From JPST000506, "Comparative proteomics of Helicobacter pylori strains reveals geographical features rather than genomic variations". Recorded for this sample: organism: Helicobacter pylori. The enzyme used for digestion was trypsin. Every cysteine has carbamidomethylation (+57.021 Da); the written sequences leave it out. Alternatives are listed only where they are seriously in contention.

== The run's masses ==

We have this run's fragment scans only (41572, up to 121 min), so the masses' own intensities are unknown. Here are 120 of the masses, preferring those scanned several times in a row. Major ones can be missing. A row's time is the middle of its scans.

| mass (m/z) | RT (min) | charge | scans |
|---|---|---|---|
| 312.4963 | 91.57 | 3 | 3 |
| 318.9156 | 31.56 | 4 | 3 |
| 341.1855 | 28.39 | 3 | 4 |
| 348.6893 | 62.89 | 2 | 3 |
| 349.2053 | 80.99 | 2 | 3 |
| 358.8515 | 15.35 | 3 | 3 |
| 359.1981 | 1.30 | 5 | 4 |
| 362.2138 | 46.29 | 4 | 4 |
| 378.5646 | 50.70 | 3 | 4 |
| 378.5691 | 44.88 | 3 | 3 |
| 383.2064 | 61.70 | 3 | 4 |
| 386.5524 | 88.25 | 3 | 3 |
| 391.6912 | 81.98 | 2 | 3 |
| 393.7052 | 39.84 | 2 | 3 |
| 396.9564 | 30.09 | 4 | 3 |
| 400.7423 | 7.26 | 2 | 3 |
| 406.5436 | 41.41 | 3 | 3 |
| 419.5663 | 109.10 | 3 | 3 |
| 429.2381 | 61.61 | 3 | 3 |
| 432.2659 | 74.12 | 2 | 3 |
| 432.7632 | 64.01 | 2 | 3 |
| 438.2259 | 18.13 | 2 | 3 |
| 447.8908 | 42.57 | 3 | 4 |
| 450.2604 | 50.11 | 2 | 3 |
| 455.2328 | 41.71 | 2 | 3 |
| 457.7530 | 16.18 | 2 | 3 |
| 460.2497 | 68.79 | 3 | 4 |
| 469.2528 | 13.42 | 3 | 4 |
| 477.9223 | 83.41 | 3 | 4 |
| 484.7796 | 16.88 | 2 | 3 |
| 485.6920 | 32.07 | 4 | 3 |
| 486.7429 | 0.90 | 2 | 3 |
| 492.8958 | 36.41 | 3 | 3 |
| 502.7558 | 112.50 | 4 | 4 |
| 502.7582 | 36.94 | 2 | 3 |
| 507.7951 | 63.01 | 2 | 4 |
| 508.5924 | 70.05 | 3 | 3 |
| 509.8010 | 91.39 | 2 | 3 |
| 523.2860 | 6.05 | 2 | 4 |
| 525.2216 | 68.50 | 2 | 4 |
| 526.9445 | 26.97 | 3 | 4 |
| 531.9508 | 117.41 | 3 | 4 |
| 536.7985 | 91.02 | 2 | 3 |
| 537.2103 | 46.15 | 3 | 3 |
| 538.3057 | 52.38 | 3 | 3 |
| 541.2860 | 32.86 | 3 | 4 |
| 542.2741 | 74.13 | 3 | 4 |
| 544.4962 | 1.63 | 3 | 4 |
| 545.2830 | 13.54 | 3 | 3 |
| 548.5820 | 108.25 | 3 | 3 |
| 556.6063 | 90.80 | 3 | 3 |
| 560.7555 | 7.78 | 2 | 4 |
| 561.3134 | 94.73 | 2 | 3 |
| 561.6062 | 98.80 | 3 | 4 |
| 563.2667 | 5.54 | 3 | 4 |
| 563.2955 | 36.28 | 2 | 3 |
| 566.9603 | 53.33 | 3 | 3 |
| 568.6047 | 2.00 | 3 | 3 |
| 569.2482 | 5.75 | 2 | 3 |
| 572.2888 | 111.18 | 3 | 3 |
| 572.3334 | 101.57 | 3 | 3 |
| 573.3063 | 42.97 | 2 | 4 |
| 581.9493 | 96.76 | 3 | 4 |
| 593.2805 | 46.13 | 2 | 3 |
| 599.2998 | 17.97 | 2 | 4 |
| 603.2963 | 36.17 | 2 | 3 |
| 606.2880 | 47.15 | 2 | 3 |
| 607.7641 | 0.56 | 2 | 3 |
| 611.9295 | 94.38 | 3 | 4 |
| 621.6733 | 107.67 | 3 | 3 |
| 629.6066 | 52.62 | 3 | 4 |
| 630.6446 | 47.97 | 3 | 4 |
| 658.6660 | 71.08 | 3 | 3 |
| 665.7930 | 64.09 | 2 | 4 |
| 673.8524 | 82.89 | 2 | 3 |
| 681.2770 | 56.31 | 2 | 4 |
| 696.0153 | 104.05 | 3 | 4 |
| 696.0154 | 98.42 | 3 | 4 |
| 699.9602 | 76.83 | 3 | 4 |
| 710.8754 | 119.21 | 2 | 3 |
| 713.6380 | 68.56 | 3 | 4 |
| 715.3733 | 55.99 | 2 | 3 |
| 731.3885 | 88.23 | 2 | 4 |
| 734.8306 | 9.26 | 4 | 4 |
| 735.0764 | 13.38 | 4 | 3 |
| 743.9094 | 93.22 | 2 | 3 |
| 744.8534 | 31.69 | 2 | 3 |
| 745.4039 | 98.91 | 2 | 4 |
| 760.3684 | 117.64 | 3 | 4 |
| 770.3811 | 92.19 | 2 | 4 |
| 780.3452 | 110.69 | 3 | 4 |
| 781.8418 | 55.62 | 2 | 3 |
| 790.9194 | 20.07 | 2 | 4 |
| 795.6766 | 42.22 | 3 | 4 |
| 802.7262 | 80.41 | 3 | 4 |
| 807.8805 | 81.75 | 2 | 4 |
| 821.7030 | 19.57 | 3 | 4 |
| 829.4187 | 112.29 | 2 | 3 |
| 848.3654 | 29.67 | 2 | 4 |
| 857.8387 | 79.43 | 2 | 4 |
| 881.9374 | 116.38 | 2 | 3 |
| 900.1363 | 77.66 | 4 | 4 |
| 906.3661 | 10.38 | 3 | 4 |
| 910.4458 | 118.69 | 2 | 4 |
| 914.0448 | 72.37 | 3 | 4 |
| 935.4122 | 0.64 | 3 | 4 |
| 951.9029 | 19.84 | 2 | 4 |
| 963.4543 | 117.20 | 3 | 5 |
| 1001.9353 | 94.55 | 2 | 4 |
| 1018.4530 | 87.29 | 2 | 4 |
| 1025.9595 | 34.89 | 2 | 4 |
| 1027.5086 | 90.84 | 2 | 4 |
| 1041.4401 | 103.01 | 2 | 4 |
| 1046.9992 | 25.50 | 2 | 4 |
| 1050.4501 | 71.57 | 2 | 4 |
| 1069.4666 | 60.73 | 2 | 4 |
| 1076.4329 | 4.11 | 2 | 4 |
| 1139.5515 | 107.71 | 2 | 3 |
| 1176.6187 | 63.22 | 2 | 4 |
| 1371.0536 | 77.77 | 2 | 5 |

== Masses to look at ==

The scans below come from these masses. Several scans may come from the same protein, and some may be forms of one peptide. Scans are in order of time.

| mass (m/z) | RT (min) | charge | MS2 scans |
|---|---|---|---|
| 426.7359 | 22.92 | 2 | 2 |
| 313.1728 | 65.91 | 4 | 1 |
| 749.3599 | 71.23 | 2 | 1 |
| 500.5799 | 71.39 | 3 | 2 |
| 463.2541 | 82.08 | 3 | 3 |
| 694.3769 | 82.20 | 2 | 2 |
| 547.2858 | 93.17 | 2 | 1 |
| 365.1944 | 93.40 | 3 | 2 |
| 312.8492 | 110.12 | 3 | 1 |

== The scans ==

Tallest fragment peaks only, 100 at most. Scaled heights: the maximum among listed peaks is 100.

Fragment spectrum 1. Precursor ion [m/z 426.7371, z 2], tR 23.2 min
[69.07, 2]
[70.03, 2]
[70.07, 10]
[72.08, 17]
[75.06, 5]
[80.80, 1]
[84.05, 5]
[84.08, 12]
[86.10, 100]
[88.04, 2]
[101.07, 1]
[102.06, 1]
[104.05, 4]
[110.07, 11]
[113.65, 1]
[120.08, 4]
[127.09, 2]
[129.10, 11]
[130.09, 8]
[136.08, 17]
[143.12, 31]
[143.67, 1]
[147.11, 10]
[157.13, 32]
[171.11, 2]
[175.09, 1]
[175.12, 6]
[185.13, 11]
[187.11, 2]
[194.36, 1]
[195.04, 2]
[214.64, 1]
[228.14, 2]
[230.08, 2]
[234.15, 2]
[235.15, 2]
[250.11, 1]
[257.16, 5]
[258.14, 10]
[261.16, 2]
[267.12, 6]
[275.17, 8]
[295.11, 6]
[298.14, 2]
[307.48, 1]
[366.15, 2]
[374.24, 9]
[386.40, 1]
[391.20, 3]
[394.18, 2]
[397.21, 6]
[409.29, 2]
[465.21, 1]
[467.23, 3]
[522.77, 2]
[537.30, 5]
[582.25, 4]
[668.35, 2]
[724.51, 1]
Fragment matches:
mz,ion
72.08,imm(V)
84.05,imm(Q-NH3)
84.08,imm(K-NH3)
86.10,imm(L/I)
101.07,imm(Q)
104.05,imm(M)
129.10,y(1)-H2O
130.09,y(1)-NH3
136.08,imm(Y)
147.11,y(1)
157.13,a(2)
185.13,b(2)
228.14,int VQ
257.16,y(2)-H2O
258.14,y(2)-NH3
267.12,int MY-CO
275.17,y(2)
295.11,int MY
366.15,int AMY
374.24,y(3)
391.20,int YVQ
394.18,int MYV
465.21,int AMYV
537.30,y(4)
668.35,y(5)
Candidate peptides: {"LAMYVQK": "99%"}
From: Glycine--tRNA ligase alpha subunit (glyQ, A0ABD7CCQ7)

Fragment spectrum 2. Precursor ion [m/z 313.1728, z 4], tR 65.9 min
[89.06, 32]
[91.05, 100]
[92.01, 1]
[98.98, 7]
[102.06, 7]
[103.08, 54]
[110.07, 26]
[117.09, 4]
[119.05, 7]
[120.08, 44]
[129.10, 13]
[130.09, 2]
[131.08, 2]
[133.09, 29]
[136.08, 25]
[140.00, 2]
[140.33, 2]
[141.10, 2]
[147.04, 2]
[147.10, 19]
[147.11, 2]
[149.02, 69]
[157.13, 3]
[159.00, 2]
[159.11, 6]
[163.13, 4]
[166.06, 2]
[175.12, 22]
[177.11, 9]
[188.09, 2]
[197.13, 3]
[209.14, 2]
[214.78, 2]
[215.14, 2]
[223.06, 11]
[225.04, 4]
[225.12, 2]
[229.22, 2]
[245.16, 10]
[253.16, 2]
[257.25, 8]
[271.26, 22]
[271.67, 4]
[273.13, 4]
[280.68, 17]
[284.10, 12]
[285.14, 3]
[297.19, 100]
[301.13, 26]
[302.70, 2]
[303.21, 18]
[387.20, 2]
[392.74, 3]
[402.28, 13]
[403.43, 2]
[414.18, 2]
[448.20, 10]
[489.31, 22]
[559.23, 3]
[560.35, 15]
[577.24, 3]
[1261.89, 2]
Fragment matches:
mz,ion
102.06,imm(E)
110.07,imm(H)
120.08,imm(F)
136.08,imm(Y)
175.12,y(1)
245.16,y(4)^2
271.67,y(5)-H2O^2
273.13,a(2)
280.68,y(5)^2
301.13,b(2)
303.21,y(2)
392.74,y(7)-H2O^2
402.28,y(3)
414.18,int HFE
448.20,b(3)
489.31,y(4)
559.23,b(4)-H2O
560.35,y(5)
577.24,b(4)
Candidate peptides: {"YHFEIASVKR": "99%"}
From: Glycine--tRNA ligase alpha subunit (glyQ, A0ABD7CCQ7)

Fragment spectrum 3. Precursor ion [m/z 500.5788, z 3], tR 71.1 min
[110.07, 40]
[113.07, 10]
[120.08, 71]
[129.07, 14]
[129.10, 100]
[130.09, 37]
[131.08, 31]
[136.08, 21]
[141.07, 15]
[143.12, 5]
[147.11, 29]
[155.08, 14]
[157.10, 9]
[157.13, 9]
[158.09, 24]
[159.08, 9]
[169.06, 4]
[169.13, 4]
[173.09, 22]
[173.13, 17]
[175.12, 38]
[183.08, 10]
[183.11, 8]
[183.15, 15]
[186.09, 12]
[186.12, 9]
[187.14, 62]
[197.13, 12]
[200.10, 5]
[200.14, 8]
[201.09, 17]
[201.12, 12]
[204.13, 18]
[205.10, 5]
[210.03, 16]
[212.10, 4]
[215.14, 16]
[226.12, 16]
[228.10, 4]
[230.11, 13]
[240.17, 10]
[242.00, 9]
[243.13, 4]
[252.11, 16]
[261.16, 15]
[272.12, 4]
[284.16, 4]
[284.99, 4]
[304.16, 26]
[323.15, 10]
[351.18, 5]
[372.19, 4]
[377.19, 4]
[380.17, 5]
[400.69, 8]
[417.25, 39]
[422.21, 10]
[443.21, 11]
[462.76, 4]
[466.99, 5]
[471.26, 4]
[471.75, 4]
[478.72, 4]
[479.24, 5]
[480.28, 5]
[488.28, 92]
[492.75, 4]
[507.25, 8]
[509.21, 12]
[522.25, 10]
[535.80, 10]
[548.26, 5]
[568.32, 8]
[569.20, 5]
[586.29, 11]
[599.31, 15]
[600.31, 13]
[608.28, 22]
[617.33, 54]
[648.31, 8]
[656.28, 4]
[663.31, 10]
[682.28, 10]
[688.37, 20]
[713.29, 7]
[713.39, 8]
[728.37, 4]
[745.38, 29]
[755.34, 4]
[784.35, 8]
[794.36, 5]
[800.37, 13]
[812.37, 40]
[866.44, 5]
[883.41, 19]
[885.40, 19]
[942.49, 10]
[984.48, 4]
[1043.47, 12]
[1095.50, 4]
Fragment matches:
mz,ion
110.07,imm(H)
129.10,y(1)-H2O
130.09,y(1)-NH3
131.08,y(2)^2
147.11,y(1)
158.09,a(2)
169.06,b(2)-NH3
186.09,b(2)
261.16,y(2)
372.19,y(3)-H2O
400.69,y(6)^2
492.75,y(8)^2
648.31,y(11)-NH3^2
663.31,y(5)
800.37,y(6)
Candidate peptides: {"NAQAEALHCLENK selected as M+2": "70%"}
From: Glycine--tRNA ligase alpha subunit (glyQ, A0ABD7CCQ7), if the peptide is right

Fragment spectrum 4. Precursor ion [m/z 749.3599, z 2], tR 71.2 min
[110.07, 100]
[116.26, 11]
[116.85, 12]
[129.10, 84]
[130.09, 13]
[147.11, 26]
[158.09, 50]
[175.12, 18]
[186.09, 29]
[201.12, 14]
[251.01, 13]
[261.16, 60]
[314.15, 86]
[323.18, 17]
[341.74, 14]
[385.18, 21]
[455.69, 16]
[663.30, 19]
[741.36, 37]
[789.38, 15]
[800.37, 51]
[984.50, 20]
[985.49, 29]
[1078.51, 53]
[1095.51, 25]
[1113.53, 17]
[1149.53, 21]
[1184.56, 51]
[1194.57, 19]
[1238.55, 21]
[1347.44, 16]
Fragment matches:
mz,ion
110.07,imm(H)
129.10,y(1)-H2O
130.09,y(1)-NH3
147.11,y(1)
158.09,a(2)
186.09,b(2)
261.16,y(2)
314.15,b(3)
385.18,b(4)
663.30,y(5)
800.37,y(6)
984.50,y(8)
1095.51,y(9)-H2O
1113.53,y(9)
1184.56,y(10)
Candidate peptides: {"NAQAEALHCLENK": "99%"}
From: Glycine--tRNA ligase alpha subunit (glyQ, A0ABD7CCQ7)

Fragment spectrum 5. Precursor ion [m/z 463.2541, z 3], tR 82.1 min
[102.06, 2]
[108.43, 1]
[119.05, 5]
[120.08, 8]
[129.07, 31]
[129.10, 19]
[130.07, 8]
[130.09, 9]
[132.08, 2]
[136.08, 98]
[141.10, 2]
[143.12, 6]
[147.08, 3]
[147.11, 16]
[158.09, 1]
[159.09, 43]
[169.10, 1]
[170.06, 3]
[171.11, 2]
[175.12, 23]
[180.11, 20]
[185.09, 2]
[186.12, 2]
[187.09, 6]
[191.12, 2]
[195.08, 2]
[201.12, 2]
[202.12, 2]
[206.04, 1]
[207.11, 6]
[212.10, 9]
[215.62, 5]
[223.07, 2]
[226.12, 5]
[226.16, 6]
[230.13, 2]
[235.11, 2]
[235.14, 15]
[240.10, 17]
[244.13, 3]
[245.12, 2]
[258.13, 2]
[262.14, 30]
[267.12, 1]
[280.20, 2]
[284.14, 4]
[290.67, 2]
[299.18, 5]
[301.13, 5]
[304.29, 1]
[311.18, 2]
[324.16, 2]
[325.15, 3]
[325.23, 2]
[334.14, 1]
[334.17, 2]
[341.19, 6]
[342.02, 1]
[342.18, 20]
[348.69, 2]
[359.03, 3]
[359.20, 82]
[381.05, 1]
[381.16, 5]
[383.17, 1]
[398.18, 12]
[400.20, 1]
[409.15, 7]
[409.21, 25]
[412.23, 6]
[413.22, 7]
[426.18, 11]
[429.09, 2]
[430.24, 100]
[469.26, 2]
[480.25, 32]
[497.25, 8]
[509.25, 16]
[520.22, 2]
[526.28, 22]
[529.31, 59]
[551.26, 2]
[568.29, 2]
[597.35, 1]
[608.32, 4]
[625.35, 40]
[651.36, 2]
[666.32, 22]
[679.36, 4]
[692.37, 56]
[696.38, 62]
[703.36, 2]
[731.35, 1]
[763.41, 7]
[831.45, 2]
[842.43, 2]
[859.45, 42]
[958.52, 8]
Fragment matches:
mz,ion
136.08,imm(Y)
141.10,int AP-CO
143.12,int VA-CO
158.09,y(1)-NH3
159.09,imm(W)
169.10,int AP
171.11,int VA
175.12,y(1)
180.11,y(3)^2
185.09,int PS
207.11,y(4)-NH3^2
215.62,y(4)^2
226.16,b(2)
235.11,int AY
245.12,y(2)-NH3
284.14,int PW
301.13,int WN
334.17,int VAY
341.19,y(3)-H2O
342.18,y(3)-NH3
348.69,b(6)^2
359.20,y(3)
398.18,int PWN
400.20,int WNV
412.23,b(3)
413.22,y(4)-NH3
430.24,y(4)
497.25,int PWNV
509.25,b(4)-NH3
526.28,b(4)
529.31,y(5)
568.29,int PWNVA
597.35,a(5)
608.32,b(5)-NH3
625.35,b(5)
679.36,b(6)-NH3
692.37,y(6)
696.38,b(6)
731.35,int PWNVAY
763.41,y(7)
831.45,a(7)
842.43,b(7)-NH3
859.45,b(7)
958.52,b(8)
Candidate peptides: {"KPWNVAYVAPSR": "99%"}
From: Glycine--tRNA ligase alpha subunit (glyQ, A0ABD7CCQ7)

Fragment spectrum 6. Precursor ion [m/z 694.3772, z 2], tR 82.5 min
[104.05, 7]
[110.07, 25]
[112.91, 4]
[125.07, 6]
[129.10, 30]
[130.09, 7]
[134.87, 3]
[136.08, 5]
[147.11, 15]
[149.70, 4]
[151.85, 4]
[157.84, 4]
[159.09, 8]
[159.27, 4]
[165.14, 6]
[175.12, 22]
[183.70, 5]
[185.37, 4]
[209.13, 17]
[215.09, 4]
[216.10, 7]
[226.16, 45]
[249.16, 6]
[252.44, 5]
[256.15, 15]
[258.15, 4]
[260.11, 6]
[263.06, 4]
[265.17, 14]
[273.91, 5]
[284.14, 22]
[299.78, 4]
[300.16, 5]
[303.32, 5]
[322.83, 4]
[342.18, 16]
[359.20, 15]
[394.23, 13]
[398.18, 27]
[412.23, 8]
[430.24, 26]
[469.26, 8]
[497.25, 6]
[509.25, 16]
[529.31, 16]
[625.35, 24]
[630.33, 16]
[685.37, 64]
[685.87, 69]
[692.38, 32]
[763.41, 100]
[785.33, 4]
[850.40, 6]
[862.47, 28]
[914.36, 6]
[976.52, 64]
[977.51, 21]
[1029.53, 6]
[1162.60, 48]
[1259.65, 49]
Same neutral mass as scan 5, in a different charge state and at about the same time. Shared peaks include that scan's b(3), b(5), y(1), y(3), y(4), y(5), y(6) and y(7).
Fragment matches:
mz,ion
136.08,imm(Y)
159.09,imm(W)
175.12,y(1)
209.13,b(2)-NH3
226.16,b(2)
256.15,int PW-CO
284.14,int PW
342.18,y(3)-NH3
359.20,y(3)
394.23,b(3)-H2O
398.18,int PWN
412.23,b(3)
430.24,y(4)
497.25,int PWNV
509.25,b(4)-NH3
529.31,y(5)
625.35,b(5)
630.33,y(11)^2
685.37,precursor-H2O^2
685.87,precursor-NH3^2
692.38,y(6)
763.41,y(7)
862.47,y(8)
976.52,y(9)
1162.60,y(10)
1259.65,y(11)
Candidate peptides: {"KPWNVAYVAPSR": "99%"}
From: Glycine--tRNA ligase alpha subunit (glyQ, A0ABD7CCQ7)

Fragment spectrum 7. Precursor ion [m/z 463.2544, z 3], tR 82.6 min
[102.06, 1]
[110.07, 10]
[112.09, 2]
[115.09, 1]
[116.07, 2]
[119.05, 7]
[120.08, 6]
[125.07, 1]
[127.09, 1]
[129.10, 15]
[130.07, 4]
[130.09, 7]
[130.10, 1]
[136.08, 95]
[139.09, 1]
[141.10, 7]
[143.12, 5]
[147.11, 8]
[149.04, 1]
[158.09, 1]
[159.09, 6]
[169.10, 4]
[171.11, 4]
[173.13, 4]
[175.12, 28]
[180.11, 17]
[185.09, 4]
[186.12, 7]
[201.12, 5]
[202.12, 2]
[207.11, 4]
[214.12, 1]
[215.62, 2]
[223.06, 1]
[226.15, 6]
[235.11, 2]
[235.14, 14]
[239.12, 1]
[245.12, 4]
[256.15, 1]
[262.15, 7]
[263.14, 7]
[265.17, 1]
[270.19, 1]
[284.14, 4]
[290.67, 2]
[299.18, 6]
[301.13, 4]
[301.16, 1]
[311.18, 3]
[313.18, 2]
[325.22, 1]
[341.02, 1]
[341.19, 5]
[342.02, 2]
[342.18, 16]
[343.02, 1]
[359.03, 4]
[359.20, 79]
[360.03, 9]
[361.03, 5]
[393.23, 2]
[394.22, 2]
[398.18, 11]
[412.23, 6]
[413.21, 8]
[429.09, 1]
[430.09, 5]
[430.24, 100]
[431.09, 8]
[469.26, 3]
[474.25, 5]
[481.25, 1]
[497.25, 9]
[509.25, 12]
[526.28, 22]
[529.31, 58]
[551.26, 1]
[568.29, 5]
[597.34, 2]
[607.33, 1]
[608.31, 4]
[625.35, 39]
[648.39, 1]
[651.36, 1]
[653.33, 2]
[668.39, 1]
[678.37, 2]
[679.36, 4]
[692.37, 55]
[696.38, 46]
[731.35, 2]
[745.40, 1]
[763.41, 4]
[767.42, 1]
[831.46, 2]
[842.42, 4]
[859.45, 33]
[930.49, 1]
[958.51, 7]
The same precursor as scan 5. Shared peaks include scan 5's y(1), y(3), y(3)^2, y(4), y(4)^2, y(5), y(6) and y(7).
Fragment matches:
mz,ion
112.09,imm(R-NH3)
136.08,imm(Y)
141.10,int AP-CO
143.12,int VA-CO
158.09,y(1)-NH3
159.09,imm(W)
169.10,int AP
171.11,int VA
175.12,y(1)
180.11,y(3)^2
185.09,int PS
186.12,int NV-CO
207.11,y(4)-NH3^2
214.12,int NV
215.62,y(4)^2
226.15,b(2)
235.11,int AY
235.14,int YV-CO
245.12,y(2)-NH3
256.15,int PW-CO
262.15,y(2)
263.14,int YV
284.14,int PW
301.13,int WN
313.18,b(5)^2
341.19,y(3)-H2O
342.18,y(3)-NH3
359.20,y(3)
394.22,b(3)-H2O
398.18,int PWN
412.23,b(3)
413.21,y(4)-NH3
430.24,y(4)
497.25,int PWNV
509.25,b(4)-NH3
526.28,b(4)
529.31,y(5)
568.29,int PWNVA
608.31,b(5)-NH3
625.35,b(5)
668.39,a(6)
678.37,b(6)-H2O
679.36,b(6)-NH3
692.37,y(6)
696.38,b(6)
731.35,int PWNVAY
745.40,y(7)-H2O
763.41,y(7)
842.42,b(7)-NH3
859.45,b(7)
958.51,b(8)
Candidate peptides: {"KPWNVAYVAPSR": "99%"}
From: Glycine--tRNA ligase alpha subunit (glyQ, A0ABD7CCQ7)

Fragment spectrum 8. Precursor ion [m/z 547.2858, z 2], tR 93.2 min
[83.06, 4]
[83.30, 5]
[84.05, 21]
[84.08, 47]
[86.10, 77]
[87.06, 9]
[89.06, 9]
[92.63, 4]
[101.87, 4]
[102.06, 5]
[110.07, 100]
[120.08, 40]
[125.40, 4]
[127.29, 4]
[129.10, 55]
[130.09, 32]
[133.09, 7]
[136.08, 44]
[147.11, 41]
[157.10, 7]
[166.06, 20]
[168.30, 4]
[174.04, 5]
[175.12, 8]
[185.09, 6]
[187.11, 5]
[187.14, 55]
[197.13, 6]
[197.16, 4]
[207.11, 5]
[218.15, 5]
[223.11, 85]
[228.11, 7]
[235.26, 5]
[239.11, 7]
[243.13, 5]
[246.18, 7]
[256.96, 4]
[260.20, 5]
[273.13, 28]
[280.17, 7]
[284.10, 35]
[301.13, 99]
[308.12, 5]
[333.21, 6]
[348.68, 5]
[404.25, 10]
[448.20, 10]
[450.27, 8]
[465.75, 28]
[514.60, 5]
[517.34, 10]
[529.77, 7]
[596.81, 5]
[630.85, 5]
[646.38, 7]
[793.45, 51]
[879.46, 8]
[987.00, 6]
Relative to scan 2, this peptide measures about 156.11 Da lighter. Recurring here: scan 2's b(2) and b(3). Shifted by that mass: scan 2's y(2) to 147.11 (y(1) here), y(3) to 246.18 (y(2) here), y(4) to 333.21 (y(3) here), y(5) to 404.25 (y(4) here).
Fragment matches:
mz,ion
84.05,imm(E-H2O)
84.08,imm(K-NH3)
86.10,imm(L/I)
102.06,imm(E)
110.07,imm(H)
120.08,imm(F)
129.10,y(1)-H2O
130.09,y(1)-NH3
136.08,imm(Y)
147.11,y(1)
187.11,int SV
243.13,int EI
246.18,y(2)
273.13,a(2)
301.13,b(2)
333.21,y(3)
404.25,y(4)
448.20,b(3)
465.75,y(8)^2
517.34,y(5)
646.38,y(6)
793.45,y(7)
Candidate peptides: {"YHFEIASVK": "99%"}
From: Glycine--tRNA ligase alpha subunit (glyQ, A0ABD7CCQ7)

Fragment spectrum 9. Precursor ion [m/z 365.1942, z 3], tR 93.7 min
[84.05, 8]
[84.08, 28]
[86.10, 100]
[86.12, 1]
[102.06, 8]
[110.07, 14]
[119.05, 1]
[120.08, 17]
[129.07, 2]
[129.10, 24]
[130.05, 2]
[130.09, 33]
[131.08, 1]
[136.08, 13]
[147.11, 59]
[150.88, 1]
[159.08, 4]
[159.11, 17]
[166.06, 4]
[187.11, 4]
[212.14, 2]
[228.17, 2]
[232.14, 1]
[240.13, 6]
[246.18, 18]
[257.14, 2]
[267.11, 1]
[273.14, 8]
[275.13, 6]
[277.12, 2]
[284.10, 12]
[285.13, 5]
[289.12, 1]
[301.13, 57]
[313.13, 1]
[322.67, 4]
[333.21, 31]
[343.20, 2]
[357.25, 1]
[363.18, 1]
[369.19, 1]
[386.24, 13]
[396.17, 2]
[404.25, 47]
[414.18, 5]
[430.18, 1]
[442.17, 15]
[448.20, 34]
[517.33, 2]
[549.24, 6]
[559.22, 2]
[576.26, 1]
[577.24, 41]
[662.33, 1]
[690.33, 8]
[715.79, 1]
Same neutral mass as scan 8, at another charge and at about the same time. The peaks in common include that scan's b(2), b(3), y(1), y(2), y(3), y(4) and y(5).
Fragment matches:
mz,ion
84.05,imm(E-H2O)
84.08,imm(K-NH3)
86.10,imm(L/I)
102.06,imm(E)
110.07,imm(H)
120.08,imm(F)
129.10,y(1)-H2O
130.09,y(1)-NH3
131.08,int AS-CO
136.08,imm(Y)
147.11,y(1)
159.08,int AS
159.11,int SV-CO
187.11,int SV
228.17,y(2)-H2O
246.18,y(2)
257.14,int HF-CO
273.14,a(2)
277.12,int FE
285.13,int HF
289.12,b(4)^2
301.13,b(2)
333.21,y(3)
386.24,y(4)-H2O
396.17,int HFE-H2O
404.25,y(4)
414.18,int HFE
430.18,b(3)-H2O
448.20,b(3)
517.33,y(5)
549.24,a(4)
559.22,b(4)-H2O
577.24,b(4)
662.33,a(5)
690.33,b(5)
Candidate peptides: {"YHFEIASVK": "99%"}
From: Glycine--tRNA ligase alpha subunit (glyQ, A0ABD7CCQ7)

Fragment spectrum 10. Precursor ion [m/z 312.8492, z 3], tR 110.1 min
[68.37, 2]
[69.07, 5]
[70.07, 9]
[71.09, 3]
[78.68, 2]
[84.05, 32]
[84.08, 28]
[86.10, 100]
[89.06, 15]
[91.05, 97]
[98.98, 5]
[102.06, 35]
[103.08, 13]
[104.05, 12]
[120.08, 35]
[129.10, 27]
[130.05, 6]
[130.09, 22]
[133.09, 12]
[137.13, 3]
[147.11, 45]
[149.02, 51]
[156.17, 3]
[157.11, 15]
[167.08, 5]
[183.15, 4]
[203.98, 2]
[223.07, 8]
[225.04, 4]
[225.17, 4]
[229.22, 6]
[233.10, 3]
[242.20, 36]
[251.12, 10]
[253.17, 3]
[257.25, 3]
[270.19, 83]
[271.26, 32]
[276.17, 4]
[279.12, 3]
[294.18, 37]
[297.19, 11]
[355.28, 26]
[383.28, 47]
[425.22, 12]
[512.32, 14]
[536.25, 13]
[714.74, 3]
Fragment matches:
mz,ion
84.05,imm(E-H2O)
84.08,imm(K-NH3)
86.10,imm(L/I)
102.06,imm(E)
104.05,imm(M)
120.08,imm(F)
129.10,y(1)-H2O
130.09,y(1)-NH3
147.11,y(1)
242.20,a(2)
251.12,int MF-CO
253.17,b(2)-NH3
270.19,b(2)
276.17,y(2)-H2O
279.12,int MF
294.18,y(2)
355.28,a(3)
383.28,b(3)
425.22,y(3)
512.32,b(4)
536.25,y(4)-H2O
Candidate peptides: {"RLLEMFK": "99%"}
From: Glycine--tRNA ligase alpha subunit (glyQ, A0ABD7CCQ7)

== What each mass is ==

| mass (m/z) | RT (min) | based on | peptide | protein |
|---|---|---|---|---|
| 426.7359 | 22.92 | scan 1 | LAMYVQK | glyQ |
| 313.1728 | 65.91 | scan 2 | YHFEIASVKR | glyQ |
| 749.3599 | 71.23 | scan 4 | NAQAEALHCLENK | glyQ |
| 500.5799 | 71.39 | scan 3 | NAQAEALHCLENK selected as M+2 (uncertain) | glyQ, if the peptide is right |
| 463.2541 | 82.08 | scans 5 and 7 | KPWNVAYVAPSR | glyQ |
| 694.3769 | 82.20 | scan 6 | KPWNVAYVAPSR | glyQ |
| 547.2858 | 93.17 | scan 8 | YHFEIASVK | glyQ |
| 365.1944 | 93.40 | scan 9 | YHFEIASVK | glyQ |
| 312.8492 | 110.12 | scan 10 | RLLEMFK | glyQ |

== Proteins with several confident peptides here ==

- Scans 1, 2, 4, 5, 6, 7, 8, 9 and 10: 6 peptides of Glycine--tRNA ligase alpha subunit (glyQ, A0ABD7CCQ7). These scans cover residues 47-58, 165-171 and 204-232 of its 298 residues. Scan 3 may belong here too.